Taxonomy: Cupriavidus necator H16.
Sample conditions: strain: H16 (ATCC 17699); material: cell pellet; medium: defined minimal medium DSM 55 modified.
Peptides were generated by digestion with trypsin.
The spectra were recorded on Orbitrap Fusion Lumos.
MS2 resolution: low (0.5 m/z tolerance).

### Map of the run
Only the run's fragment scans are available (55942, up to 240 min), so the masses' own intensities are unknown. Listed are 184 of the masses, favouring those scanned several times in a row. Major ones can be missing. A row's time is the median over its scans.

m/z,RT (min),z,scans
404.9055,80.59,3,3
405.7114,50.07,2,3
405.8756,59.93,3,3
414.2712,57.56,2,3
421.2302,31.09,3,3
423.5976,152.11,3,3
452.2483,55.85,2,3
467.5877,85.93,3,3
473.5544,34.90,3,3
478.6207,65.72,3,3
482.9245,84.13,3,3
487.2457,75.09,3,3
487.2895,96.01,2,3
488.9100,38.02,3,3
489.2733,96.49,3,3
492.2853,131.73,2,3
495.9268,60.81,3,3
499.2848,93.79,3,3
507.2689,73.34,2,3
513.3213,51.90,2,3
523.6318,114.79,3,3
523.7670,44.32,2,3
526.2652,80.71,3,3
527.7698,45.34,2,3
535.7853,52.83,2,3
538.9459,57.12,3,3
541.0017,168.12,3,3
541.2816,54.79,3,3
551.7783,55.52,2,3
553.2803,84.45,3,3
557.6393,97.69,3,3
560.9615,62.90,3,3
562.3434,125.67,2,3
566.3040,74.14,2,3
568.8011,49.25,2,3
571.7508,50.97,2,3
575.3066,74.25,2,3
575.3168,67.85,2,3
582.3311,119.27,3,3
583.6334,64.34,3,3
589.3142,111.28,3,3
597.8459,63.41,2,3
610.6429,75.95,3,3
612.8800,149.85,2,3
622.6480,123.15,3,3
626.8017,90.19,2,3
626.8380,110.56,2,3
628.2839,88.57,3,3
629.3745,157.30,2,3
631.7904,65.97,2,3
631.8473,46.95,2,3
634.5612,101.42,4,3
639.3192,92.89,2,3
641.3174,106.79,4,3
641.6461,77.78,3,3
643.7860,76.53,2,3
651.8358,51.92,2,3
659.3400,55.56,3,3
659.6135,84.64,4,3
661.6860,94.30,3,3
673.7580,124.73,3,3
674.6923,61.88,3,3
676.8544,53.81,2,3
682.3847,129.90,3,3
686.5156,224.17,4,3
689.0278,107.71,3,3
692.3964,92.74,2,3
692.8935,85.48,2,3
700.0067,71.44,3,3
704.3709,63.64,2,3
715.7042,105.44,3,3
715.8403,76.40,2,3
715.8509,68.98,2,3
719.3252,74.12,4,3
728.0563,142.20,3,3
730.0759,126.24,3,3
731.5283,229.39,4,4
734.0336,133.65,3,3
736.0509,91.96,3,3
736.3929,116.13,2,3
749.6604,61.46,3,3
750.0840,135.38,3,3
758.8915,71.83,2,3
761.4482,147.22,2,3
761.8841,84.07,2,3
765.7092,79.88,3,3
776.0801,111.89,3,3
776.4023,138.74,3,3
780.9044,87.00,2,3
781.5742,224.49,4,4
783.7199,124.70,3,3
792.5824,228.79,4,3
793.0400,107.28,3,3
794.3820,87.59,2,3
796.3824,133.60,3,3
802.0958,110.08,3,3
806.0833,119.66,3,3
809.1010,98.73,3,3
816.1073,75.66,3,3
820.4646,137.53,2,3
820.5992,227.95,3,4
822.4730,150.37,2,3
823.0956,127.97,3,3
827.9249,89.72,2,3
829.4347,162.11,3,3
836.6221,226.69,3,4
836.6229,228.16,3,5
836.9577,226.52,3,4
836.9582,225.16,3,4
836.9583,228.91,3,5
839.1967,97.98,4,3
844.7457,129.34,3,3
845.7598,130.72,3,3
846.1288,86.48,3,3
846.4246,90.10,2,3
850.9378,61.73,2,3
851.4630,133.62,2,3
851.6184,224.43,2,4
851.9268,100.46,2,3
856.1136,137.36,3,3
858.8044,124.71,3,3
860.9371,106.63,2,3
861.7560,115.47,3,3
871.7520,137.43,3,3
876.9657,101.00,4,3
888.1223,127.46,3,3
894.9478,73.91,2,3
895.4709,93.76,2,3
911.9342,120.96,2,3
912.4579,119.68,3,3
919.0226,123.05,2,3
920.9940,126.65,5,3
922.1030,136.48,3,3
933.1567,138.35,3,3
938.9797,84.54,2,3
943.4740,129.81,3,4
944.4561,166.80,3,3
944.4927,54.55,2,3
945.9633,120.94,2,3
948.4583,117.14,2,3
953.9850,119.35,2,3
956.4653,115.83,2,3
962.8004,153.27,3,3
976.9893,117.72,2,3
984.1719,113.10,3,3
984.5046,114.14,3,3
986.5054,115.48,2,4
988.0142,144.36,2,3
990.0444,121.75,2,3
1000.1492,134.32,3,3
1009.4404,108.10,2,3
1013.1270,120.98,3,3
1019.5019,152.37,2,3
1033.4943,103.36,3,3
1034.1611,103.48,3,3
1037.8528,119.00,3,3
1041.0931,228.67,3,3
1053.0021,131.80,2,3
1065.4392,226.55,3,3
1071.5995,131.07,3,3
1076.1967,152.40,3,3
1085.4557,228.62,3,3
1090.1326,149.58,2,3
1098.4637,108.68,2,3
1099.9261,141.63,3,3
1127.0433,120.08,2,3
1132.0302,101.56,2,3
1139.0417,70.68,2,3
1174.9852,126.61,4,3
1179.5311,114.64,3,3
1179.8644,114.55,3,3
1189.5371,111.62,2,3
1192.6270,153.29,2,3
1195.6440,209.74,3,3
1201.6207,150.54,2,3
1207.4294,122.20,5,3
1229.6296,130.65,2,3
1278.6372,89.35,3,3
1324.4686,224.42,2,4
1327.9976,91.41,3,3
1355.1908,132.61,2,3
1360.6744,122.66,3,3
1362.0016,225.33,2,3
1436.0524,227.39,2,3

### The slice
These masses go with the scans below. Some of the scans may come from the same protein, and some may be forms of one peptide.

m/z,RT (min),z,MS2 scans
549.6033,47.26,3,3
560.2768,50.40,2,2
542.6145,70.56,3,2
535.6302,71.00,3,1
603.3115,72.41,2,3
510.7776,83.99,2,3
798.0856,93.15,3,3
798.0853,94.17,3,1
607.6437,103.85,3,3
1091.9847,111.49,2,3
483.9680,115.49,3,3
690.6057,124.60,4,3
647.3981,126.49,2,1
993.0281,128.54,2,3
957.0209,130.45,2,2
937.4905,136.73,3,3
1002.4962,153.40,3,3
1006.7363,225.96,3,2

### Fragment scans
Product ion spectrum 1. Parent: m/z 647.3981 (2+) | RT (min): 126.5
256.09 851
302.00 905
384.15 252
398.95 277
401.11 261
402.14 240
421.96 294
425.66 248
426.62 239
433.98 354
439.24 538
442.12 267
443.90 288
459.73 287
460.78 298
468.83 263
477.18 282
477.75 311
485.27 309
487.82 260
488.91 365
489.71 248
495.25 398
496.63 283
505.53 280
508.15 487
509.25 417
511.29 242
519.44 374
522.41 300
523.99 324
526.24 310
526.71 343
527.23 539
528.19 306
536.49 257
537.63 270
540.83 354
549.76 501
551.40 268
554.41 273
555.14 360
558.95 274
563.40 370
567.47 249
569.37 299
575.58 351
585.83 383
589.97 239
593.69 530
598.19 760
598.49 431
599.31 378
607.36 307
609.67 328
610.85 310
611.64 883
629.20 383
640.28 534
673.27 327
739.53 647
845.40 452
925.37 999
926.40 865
What each peak is:
- 256.09: b3
- 527.23: y5
- 555.14: b6
- 640.28: y6
- 739.53: y7
- 925.37: y9
Call: AALIDAVIPAAIR
Est. probability: 99%
Protein: Glycine dehydrogenase (decarboxylating) (gcvP, Q0K5P3)

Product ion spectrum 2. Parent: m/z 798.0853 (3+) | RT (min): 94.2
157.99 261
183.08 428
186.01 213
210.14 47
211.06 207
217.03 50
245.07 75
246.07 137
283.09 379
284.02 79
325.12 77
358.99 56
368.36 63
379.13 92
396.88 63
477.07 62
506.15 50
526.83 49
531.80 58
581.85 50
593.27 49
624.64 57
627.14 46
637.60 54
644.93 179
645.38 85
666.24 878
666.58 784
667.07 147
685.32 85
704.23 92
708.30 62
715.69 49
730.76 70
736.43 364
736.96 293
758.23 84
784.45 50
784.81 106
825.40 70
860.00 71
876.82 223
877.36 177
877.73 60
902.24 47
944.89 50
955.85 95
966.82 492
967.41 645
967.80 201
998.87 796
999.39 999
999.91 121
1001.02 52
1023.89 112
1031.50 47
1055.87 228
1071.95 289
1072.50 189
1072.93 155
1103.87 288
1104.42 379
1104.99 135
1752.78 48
What each peak is:
- 157.99: a2 or y1-NH3
- 186.01: b2
- 246.07: y2
- 283.09: b3
- 379.13: b4-NH3
- 666.24: y18+++
- 685.32: y12++
- 704.23: y19+++
- 736.43: y20+++
- 736.96: b14-H2O++
- 784.81: y14++
- 825.40: b8
- 876.82: y16++
- 902.24: y8
- 998.87: y18++
- 999.39: y9
- 1055.87: y19++
- 1104.42: y20++
- 1752.78: y16
Call: NAPLPM[Oxidation]NAAQVNRPTLAELEAR
Est. probability: 90%
Protein: Glycine dehydrogenase (decarboxylating) (gcvP, Q0K5P3)

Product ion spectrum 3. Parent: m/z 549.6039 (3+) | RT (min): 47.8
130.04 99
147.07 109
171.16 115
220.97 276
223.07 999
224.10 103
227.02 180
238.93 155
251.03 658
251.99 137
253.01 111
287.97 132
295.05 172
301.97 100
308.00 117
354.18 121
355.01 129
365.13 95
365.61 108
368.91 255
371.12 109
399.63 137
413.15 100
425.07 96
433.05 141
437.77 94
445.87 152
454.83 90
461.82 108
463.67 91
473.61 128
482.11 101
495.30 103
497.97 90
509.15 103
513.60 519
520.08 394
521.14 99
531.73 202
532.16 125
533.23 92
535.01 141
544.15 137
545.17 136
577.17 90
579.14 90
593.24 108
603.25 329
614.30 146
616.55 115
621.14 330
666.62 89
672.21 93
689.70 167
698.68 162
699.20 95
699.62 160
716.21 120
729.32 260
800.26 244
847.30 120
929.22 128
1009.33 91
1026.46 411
What each peak is:
- 147.07: y1
- 223.07: a2
- 251.03: b2
- 308.00: b3
- 513.60: y8++
- 520.08: b5
- 521.14: b5 M+1
- 544.15: y4
- 603.25: b6-H2O
- 621.14: b6
- 672.21: y5
- 698.68: y12++
- 800.26: y6
- 847.30: b8
- 1026.46: y8
Call: HIGPDTPEQQHM[Oxidation]LK
Est. probability: 99%
Protein: Glycine dehydrogenase (decarboxylating) (gcvP, Q0K5P3)

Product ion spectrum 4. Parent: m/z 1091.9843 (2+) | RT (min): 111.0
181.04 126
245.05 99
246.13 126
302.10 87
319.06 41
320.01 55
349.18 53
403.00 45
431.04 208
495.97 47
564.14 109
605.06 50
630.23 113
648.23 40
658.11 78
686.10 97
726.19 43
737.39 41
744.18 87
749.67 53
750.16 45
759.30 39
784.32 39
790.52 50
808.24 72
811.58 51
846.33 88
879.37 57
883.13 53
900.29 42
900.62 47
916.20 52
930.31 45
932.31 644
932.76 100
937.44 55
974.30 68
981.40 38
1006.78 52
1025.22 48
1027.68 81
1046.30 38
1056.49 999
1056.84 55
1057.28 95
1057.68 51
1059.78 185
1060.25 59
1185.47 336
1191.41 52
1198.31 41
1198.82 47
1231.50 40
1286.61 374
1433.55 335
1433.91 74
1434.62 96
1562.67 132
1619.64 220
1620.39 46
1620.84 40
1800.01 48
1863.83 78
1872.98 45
What each peak is:
- 246.13: y2
- 302.10: b3-H2O
- 320.01: b3
- 564.14: b5
- 630.23: y6
- 750.16: b7
- 759.30: y7
- 846.33: y8
- 879.37: b8-H2O
- 932.31: y17++
- 1056.49: y10
- 1185.47: y11
- 1286.61: y12
- 1433.55: y13
- 1562.67: y14
- 1619.64: y15
- 1863.83: y17
Call: DGM[Oxidation]PM[Oxidation]GEFTEPLSEEAALAR
Est. probability: 99%
Protein: Glycine dehydrogenase (decarboxylating) (gcvP, Q0K5P3)

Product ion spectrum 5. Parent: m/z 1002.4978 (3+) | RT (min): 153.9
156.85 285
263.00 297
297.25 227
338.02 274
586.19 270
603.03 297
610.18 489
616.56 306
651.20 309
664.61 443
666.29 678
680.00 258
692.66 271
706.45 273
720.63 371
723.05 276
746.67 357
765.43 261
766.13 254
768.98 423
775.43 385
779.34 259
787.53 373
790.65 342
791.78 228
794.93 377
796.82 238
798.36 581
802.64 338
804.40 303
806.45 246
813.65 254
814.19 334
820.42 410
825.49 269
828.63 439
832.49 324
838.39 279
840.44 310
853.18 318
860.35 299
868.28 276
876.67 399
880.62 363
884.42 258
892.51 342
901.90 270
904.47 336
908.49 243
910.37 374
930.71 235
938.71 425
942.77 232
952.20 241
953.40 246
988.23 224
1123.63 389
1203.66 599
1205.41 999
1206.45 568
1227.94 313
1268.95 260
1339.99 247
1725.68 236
What each peak is:
- 156.85: b2
- 338.02: y2
- 603.03: y11++
- 666.29: y5
- 838.39: y7
- 952.20: y8
- 1205.41: y11
- 1206.45: y11 M+1
Call: VGPAADAAAANAFGVLLQYPGVNGDVNDYR
Est. probability: 60%
Protein: Glycine dehydrogenase (decarboxylating) (gcvP, Q0K5P3), if the peptide is right

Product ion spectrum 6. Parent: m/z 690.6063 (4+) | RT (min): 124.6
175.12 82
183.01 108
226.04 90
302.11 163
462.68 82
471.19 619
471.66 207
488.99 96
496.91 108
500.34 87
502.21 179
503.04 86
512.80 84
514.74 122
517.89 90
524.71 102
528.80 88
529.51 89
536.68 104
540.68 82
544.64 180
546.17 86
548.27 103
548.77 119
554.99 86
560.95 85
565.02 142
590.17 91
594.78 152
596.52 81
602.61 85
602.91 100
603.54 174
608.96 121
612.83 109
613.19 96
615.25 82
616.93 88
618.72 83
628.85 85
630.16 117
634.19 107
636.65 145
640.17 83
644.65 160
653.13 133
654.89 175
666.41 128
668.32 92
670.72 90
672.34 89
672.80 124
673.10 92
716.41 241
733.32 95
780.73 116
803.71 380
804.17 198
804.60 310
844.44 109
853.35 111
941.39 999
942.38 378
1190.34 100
What each peak is:
- 175.12: y1
- 471.19: y8++
- 502.21: y4
- 615.25: y5
- 716.41: y6
- 803.71: b14++
- 844.44: y7
- 853.35: b15++
- 941.39: y8
- 942.38: y8 M+1
Call: VNKHDSNTFYVADDVLPQTLEVVR
Est. probability: 90%
Protein: Glycine dehydrogenase (decarboxylating) (gcvP, Q0K5P3)

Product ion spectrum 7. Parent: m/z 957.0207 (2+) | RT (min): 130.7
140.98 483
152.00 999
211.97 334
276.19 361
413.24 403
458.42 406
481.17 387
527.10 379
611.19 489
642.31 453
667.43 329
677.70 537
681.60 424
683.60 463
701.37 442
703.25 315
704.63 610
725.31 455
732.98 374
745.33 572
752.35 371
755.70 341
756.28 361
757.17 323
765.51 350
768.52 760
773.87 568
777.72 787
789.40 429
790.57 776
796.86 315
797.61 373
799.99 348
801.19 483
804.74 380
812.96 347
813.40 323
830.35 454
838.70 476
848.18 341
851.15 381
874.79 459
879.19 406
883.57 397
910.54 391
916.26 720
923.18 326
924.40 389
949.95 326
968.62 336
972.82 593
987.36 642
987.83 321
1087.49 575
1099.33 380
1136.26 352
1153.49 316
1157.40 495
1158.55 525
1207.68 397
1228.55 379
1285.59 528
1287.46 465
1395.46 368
What each peak is:
- 745.33: y7
- 756.28: b8
- 813.40: b9
- 987.36: y9
- 1157.40: y11
- 1228.55: y12
- 1285.59: y13
Call: STLLNVGAGLLEPSSGEIR
Est. probability: 90%
Protein: ABC transporter ATP-binding protein (H16_A2382, Q0K944)

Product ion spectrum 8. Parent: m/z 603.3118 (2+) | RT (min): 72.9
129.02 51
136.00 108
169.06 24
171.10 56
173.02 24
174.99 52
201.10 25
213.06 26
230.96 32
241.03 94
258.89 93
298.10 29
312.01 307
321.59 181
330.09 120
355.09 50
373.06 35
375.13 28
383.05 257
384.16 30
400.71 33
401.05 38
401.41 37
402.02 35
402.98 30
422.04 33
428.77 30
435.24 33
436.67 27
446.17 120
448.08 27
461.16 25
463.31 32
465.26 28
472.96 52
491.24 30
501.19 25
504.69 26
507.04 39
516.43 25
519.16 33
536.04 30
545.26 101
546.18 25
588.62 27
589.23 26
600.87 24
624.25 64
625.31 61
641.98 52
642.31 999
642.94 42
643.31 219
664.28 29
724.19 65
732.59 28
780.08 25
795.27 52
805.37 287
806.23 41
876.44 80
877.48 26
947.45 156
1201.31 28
What each peak is:
- 136.00: immonium Y
- 174.99: y1
- 230.96: a2
- 241.03: b2-H2O
- 258.89: b2
- 312.01: b3-H2O
- 321.59: y6++
- 330.09: b3
- 373.06: a4
- 375.13: y3
- 383.05: b4-H2O
- 384.16: b4-H2O M+1
- 401.05: b4
- 446.17: y4
- 545.26: y5
- 624.25: y6-H2O
- 642.31: y6
- 805.37: y7
- 806.23: y7 M+1
- 876.44: y8
- 877.48: y8 M+1
- 947.45: y9
Call: EEAAYPVASLR
Est. probability: 99%
Protein: Glycine dehydrogenase (decarboxylating) (gcvP, Q0K5P3)

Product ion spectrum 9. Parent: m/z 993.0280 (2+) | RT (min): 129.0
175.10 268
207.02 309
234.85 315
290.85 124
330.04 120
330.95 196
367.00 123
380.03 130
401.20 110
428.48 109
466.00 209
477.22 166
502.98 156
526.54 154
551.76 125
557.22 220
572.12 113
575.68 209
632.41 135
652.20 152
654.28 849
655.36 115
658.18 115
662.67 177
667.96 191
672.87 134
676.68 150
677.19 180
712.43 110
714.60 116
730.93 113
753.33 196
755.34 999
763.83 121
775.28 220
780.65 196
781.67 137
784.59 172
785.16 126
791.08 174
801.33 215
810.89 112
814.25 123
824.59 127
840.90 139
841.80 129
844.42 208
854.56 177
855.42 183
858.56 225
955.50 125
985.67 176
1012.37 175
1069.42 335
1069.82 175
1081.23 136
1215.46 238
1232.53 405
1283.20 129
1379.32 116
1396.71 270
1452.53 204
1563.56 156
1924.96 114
What each peak is:
- 175.10: y1
- 207.02: a2
- 234.85: b2
- 330.04: b3-H2O
- 401.20: y3
- 557.22: y5
- 572.12: b6-H2O
- 654.28: y6
- 655.36: y6 M+1
- 753.33: b7
- 755.34: y7
- 791.08: y14++
- 854.56: y8
- 955.50: y9
- 1012.37: b9-H2O
- 1069.42: y10
- 1215.46: y11-NH3
- 1232.53: y11
- 1452.53: y13
Call: SFIGQGYYNTVTPGVILR
Est. probability: 99%
Protein: Glycine dehydrogenase (decarboxylating) (gcvP, Q0K5P3)

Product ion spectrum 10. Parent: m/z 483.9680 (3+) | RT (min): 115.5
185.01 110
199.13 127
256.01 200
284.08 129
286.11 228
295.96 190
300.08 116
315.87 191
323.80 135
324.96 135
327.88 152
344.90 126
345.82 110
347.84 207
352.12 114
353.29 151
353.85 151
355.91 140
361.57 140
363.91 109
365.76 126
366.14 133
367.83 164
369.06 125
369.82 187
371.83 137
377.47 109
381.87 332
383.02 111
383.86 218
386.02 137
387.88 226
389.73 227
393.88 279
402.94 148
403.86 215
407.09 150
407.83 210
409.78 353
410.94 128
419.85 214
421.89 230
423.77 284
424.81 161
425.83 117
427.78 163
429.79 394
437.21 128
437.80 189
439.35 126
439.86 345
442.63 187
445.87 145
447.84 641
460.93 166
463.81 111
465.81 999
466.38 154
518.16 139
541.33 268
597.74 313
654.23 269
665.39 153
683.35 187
What each peak is:
- 327.88: b7++
- 541.33: y10++
- 597.74: y11++
- 683.35: y6
Call: AALIDAVIPAAIRR
Est. probability: 90%
Protein: Glycine dehydrogenase (decarboxylating) (gcvP, Q0K5P3)

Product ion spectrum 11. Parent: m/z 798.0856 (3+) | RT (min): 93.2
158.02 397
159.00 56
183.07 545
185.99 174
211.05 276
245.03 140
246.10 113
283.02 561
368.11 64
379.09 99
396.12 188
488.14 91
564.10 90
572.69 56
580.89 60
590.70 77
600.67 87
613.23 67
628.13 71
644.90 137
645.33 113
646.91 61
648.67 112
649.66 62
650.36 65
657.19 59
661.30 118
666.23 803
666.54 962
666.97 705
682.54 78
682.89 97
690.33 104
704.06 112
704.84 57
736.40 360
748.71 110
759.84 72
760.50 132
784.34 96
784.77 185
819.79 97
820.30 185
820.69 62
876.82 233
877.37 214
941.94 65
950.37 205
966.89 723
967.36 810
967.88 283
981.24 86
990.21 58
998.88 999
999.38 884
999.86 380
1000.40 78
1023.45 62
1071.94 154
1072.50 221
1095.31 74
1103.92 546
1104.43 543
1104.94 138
The same precursor as scan 2. Recurring here: scan 2's y2, y9, y14++, y16++, y18++, y18+++, y19+++ and y20+++.
What each peak is:
- 158.02: a2
- 185.99: b2
- 246.10: y2
- 283.02: b3
- 368.11: a4
- 379.09: b4-NH3
- 396.12: b4
- 488.14: y4
- 666.54: y18+++
- 704.06: y19+++
- 736.40: y20+++
- 748.71: y13++
- 784.77: y14++
- 820.30: y15++
- 876.82: y16++
- 950.37: y17++
- 998.88: y18++
- 999.38: y9
- 1103.92: y20++
Call: NAPLPM[Oxidation]NAAQVNRPTLAELEAR
Est. probability: 99%
Protein: Glycine dehydrogenase (decarboxylating) (gcvP, Q0K5P3)

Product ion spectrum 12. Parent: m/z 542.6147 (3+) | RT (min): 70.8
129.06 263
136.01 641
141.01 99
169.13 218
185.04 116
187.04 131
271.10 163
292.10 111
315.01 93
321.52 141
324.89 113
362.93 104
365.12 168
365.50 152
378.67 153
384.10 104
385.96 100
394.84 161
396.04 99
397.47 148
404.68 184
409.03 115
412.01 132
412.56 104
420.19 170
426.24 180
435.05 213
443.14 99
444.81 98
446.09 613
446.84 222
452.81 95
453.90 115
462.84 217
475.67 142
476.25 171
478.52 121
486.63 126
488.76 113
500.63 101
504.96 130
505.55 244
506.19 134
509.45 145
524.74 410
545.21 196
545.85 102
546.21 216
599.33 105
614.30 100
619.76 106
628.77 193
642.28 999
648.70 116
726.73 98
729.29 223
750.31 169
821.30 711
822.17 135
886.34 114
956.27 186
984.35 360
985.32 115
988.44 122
Against scan 8, this peptide measures about 420.21 Da heavier. Shared peaks include that scan's y4, y5 and y6. Shifted by that mass: that scan's b3 to 750.31 (b6 here), b4 to 821.30 (b7 here).
What each peak is:
- 136.01: immonium Y
- 271.10: y2-NH3
- 446.09: y4
- 545.21: y5
- 642.28: y6
- 726.73: b13++
- 750.31: b6
- 821.30: b7
- 822.17: b7 M+1
- 984.35: b8
- 985.32: b8 M+1
Call: YTREEAAYPVASLR
Est. probability: 70%
Protein: Glycine dehydrogenase (decarboxylating) (gcvP, Q0K5P3), if the peptide is right

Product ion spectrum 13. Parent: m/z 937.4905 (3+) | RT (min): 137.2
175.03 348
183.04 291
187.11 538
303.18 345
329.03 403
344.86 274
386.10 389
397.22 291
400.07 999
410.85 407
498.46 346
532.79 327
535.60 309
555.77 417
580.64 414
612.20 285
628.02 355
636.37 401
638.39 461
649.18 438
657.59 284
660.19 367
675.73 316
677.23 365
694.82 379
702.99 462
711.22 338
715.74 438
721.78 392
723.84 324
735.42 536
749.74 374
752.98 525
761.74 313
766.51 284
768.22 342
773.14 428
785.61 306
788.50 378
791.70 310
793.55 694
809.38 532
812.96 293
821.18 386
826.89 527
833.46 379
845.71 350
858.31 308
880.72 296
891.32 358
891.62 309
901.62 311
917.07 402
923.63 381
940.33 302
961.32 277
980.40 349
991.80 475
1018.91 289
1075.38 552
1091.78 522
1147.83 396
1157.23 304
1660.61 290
What each peak is:
- 175.03: y1
- 187.11: a2
- 303.18: y2
- 329.03: b3
- 400.07: b4
- 723.84: y12++
- 788.50: b15-H2O++
- 917.07: b17-H2O++
- 940.33: b9
- 1660.61: y14
Call: TLNAVELAQPIQSDIEQQAETLDKR
Est. probability: 80%
Protein: Protein phosphatase CheZ (cheZ1, Q0K4M8), if the peptide is right

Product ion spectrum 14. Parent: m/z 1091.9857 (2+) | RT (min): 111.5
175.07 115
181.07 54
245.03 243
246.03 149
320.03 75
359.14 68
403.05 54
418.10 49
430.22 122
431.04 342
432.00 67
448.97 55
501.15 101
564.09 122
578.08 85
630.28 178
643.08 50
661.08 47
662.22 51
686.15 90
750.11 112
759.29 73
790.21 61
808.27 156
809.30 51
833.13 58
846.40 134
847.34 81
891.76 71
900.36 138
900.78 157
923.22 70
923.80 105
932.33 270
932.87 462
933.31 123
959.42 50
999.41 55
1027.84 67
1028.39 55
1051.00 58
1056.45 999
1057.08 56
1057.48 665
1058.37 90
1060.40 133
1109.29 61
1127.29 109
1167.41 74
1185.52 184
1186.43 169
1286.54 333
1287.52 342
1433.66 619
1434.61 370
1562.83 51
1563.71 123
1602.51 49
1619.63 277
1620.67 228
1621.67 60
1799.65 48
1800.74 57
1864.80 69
The same precursor as scan 4. The peaks in common include scan 4's y7, y8, y10, y11, y12, y13, y14 and y15.
What each peak is:
- 175.07: y1
- 246.03: y2
- 320.03: b3
- 359.14: y3
- 430.22: y4
- 501.15: y5
- 564.09: b5
- 630.28: y6
- 750.11: b7
- 759.29: y7
- 846.40: y8
- 847.34: y8 M+1
- 932.87: y17++
- 959.42: y9
- 1056.45: y10
- 1109.29: b10-H2O
- 1127.29: b10
- 1167.41: y11-H2O
- 1185.52: y11
- 1186.43: y11 M+1
- 1286.54: y12
- 1433.66: y13
- 1434.61: y13 M+1
- 1562.83: y14
- 1619.63: y15
- 1620.67: y15 M+1
Call: DGM[Oxidation]PM[Oxidation]GEFTEPLSEEAALAR
Est. probability: 99%
Protein: Glycine dehydrogenase (decarboxylating) (gcvP, Q0K5P3)

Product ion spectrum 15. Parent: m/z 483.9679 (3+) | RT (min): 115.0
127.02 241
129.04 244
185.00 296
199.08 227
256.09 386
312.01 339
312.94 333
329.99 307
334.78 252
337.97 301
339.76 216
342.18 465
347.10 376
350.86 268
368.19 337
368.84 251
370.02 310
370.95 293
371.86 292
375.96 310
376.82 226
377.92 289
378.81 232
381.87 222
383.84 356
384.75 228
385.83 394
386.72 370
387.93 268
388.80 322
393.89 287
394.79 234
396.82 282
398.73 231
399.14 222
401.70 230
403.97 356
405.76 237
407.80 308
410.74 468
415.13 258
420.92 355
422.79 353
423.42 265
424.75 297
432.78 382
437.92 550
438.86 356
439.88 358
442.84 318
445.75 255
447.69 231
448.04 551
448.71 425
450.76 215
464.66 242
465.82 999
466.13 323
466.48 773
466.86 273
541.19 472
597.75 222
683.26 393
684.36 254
The same precursor as scan 10. The peaks in common include scan 10's y6, y10++ and y11++.
What each peak is:
- 256.09: b3
- 398.73: y7++
- 432.78: b9++
- 448.71: y8++
- 541.19: y10++
- 597.75: y11++
- 683.26: y6
Call: AALIDAVIPAAIRR
Est. probability: 90%
Protein: Glycine dehydrogenase (decarboxylating) (gcvP, Q0K5P3)

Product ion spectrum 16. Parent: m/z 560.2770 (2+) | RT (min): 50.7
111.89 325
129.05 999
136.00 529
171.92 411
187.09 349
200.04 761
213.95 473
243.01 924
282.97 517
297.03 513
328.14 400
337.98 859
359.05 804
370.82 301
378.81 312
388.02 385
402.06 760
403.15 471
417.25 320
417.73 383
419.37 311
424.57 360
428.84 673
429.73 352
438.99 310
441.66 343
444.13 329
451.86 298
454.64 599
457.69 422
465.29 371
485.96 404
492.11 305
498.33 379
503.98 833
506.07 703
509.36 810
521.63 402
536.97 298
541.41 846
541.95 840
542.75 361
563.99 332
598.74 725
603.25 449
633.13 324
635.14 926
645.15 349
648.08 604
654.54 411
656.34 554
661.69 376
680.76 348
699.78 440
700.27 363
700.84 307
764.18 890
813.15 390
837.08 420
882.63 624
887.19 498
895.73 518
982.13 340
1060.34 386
What each peak is:
- 129.05: b2
- 243.01: b3
- 417.25: y3
- 563.99: y4
- 635.14: y5
- 764.18: y6
Call: AGNLEAM[Oxidation]ELR
Est. probability: 90%
Protein: Outer-membrane lipoprotein carrier protein (lolA, Q0KDL8)

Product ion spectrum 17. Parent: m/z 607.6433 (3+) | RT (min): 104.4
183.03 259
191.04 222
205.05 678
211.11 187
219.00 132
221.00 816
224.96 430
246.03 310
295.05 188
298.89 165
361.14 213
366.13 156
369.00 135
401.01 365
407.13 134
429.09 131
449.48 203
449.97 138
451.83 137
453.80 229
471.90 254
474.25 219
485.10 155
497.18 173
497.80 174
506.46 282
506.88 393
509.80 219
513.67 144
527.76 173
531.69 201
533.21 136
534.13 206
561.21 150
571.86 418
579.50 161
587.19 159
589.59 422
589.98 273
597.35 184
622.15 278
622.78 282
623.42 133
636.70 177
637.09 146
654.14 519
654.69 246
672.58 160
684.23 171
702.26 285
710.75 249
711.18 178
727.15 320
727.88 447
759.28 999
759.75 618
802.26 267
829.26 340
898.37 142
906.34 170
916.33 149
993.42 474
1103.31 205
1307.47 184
What each peak is:
- 205.05: b2
- 246.03: y2
- 401.01: b4
- 474.25: y14+++
- 506.88: y15+++
- 654.14: y13++
- 684.23: y6
- 710.75: y14++
- 759.28: y15++
- 1103.31: y11
- 1307.47: y13
Call: FGVPLGFGGPHAGYM[Oxidation]AVK
Est. probability: 99%
Protein: Glycine dehydrogenase (decarboxylating) (gcvP, Q0K5P3)

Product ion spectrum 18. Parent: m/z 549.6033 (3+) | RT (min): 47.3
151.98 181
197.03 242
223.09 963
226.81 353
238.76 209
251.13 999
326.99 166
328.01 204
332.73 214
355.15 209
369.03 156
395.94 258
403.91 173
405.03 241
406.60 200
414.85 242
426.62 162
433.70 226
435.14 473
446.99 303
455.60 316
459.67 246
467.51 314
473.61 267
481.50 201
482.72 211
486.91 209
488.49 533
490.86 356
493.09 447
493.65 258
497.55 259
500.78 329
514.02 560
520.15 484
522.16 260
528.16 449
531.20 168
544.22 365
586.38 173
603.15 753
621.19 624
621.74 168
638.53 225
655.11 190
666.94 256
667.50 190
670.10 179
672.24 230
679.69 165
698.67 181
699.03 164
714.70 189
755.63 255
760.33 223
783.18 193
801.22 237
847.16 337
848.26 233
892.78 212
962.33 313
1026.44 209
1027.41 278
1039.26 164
The same precursor as scan 3. The peaks in common include scan 3's b2, b5, b6, y4, y5, y8, y8++ and y12++.
What each peak is:
- 223.09: a2
- 251.13: b2
- 405.03: b4
- 488.49: b9++
- 500.78: b13+++
- 514.02: y8++
- 520.15: b5
- 544.22: y4
- 621.19: b6
- 621.74: y10++
- 670.10: y11++
- 672.24: y5
- 698.67: y12++
- 755.63: y13++
- 1026.44: y8
Call: HIGPDTPEQQHM[Oxidation]LK
Est. probability: 99%
Protein: Glycine dehydrogenase (decarboxylating) (gcvP, Q0K5P3)

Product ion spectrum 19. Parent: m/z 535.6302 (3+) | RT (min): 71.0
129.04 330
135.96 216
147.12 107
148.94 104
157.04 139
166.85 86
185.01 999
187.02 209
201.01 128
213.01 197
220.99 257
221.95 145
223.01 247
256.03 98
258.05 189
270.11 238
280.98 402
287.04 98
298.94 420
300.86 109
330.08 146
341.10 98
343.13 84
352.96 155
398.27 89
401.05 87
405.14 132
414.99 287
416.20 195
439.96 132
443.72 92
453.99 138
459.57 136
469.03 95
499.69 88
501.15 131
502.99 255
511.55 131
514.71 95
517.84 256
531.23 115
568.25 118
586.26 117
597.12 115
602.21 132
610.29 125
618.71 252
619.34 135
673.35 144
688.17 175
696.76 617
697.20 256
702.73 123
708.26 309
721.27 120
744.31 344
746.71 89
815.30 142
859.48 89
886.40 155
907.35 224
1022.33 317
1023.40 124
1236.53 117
What each peak is:
- 135.96: immonium Y
- 157.04: y1-H2O
- 185.01: a2
- 213.01: b2
- 270.11: b3
- 511.55: y9++
- 568.25: y10++
- 618.71: y11++
- 696.76: y13++
- 708.26: y6
- 907.35: y8
- 1022.33: y9
- 1023.40: y9 M+1
- 1236.53: y11
Call: LVGVTIDAQGNKAYR
Est. probability: 99%
Protein: Glycine dehydrogenase (decarboxylating) (gcvP, Q0K5P3)

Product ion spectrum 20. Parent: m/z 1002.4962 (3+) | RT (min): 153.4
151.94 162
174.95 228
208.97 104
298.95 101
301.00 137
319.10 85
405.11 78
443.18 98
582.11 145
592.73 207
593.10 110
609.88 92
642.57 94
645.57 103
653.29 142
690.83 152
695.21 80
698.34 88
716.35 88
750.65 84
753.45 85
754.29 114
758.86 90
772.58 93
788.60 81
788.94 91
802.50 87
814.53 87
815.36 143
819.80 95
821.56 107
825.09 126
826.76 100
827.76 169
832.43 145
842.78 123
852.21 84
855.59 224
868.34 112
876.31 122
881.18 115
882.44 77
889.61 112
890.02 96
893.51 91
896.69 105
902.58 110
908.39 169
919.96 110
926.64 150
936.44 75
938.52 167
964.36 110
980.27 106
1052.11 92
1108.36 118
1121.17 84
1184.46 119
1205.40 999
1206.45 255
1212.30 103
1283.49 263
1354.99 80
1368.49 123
What each peak is:
- 174.95: y1
- 582.11: b7
- 653.29: b8
- 819.80: b18++
- 980.27: b12
- 1108.36: y10
- 1184.46: b14
- 1205.40: y11
- 1206.45: y11 M+1
- 1283.49: b15
- 1368.49: y12
Call: VGPAADAAAANAFGVLLQYPGVNGDVNDYR
Est. probability: 90%
Protein: Glycine dehydrogenase (decarboxylating) (gcvP, Q0K5P3)

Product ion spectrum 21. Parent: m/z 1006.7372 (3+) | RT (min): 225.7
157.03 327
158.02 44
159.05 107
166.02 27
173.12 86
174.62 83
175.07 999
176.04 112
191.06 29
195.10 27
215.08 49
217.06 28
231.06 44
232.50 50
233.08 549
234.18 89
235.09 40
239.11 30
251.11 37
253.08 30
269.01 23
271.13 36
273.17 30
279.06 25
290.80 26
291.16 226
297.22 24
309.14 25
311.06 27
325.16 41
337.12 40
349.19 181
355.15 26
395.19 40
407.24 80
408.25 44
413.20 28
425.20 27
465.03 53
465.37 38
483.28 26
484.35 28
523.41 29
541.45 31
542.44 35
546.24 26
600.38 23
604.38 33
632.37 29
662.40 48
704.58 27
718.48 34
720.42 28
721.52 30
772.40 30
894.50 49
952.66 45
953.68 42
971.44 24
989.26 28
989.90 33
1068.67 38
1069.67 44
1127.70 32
What each peak is: nothing assigned
Call: no reliable match

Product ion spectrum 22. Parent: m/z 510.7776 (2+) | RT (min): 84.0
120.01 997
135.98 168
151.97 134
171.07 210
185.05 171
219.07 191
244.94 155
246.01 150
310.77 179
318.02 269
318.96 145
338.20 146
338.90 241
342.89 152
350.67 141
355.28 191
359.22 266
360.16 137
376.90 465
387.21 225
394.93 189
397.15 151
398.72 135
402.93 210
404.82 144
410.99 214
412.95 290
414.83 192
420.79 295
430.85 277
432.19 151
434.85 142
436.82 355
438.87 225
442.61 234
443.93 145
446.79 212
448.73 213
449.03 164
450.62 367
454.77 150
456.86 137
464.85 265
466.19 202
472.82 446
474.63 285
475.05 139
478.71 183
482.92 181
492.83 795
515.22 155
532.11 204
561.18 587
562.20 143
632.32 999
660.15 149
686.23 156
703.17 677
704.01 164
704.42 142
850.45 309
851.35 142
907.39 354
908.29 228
What each peak is:
- 120.01: immonium F
- 171.07: b2
- 318.02: b3
- 359.22: y3
- 561.18: y5
- 562.20: y5 M+1
- 632.32: y6
- 703.17: y7
- 704.01: y7 M+1
- 850.45: y8
- 851.35: y8 M+1
- 907.39: y9
- 908.29: y9 M+1
Call: LGFAASDLAR
Est. probability: 99%
Protein: Siderophore biosynthesis protein (PHG124, Q7WXK0)

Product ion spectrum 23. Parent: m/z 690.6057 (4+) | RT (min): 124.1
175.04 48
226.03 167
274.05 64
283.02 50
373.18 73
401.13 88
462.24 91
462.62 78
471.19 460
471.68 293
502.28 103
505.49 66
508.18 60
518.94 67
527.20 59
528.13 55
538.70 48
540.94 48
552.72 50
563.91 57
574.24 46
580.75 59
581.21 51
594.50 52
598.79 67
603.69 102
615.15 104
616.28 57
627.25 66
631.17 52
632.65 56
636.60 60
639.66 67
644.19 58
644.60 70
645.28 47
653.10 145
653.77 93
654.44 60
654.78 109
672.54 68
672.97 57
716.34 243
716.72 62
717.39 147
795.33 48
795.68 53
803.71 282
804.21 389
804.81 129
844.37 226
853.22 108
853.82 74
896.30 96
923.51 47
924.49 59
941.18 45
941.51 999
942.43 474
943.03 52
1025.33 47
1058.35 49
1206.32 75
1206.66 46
The same precursor as scan 6. Shared peaks include that scan's b15++, y1, y4, y5, y6, y7, y8 and y8++.
What each peak is:
- 175.04: y1
- 274.05: y2
- 373.18: y3
- 462.24: b4-NH3 or y8-H2O++
- 471.19: y8++
- 502.28: y4
- 603.69: b10++
- 615.15: y5
- 653.77: b11++
- 716.34: y6
- 795.33: b7
- 804.21: b14++
- 844.37: y7
- 853.22: b15++
- 896.30: b8
- 941.51: y8
- 942.43: y8 M+1
- 1025.33: b9-H2O
- 1206.32: b10
Call: VNKHDSNTFYVADDVLPQTLEVVR
Est. probability: 99%
Protein: Glycine dehydrogenase (decarboxylating) (gcvP, Q0K5P3)

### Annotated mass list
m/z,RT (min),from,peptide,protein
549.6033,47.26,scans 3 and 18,HIGPDTPEQQHM[Oxidation]LK,gcvP
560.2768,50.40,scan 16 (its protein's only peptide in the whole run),AGNLEAM[Oxidation]ELR,lolA (rests on one peptide)
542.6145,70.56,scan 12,YTREEAAYPVASLR (uncertain),"gcvP, if the peptide is right"
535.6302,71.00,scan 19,LVGVTIDAQGNKAYR,gcvP
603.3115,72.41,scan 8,EEAAYPVASLR,gcvP
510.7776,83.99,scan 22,LGFAASDLAR,PHG124
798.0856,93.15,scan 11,NAPLPM[Oxidation]NAAQVNRPTLAELEAR,gcvP
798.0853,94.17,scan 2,NAPLPM[Oxidation]NAAQVNRPTLAELEAR,gcvP
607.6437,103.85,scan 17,FGVPLGFGGPHAGYM[Oxidation]AVK,gcvP
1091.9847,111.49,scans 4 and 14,DGM[Oxidation]PM[Oxidation]GEFTEPLSEEAALAR,gcvP
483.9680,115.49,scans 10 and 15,AALIDAVIPAAIRR,gcvP
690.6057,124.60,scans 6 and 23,VNKHDSNTFYVADDVLPQTLEVVR,gcvP
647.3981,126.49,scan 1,AALIDAVIPAAIR,gcvP
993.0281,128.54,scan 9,SFIGQGYYNTVTPGVILR,gcvP
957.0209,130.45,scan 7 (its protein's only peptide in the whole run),STLLNVGAGLLEPSSGEIR,ABC transporter ATP-binding protein (Q0K944) (rests on one peptide)
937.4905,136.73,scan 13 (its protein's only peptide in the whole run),TLNAVELAQPIQSDIEQQAETLDKR (uncertain),"cheZ1, if the peptide is right (rests on one peptide)"
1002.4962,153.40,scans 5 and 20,VGPAADAAAANAFGVLLQYPGVNGDVNDYR,gcvP
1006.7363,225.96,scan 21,no label,-

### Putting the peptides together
- Scans 1, 2, 3, 4, 6, 8, 9, 10, 11, 14, 15, 17, 18, 19, 20 and 23: 11 peptides of Glycine dehydrogenase (decarboxylating) (gcvP, Q0K5P3). These scans cover residues 2-23, 30-43, 51-64, 66-85, 98-115, 179-202, 214-243, 286-303, 314-328 and 933-943 of its 976 residues. Scans 5 and 12 may belong here too.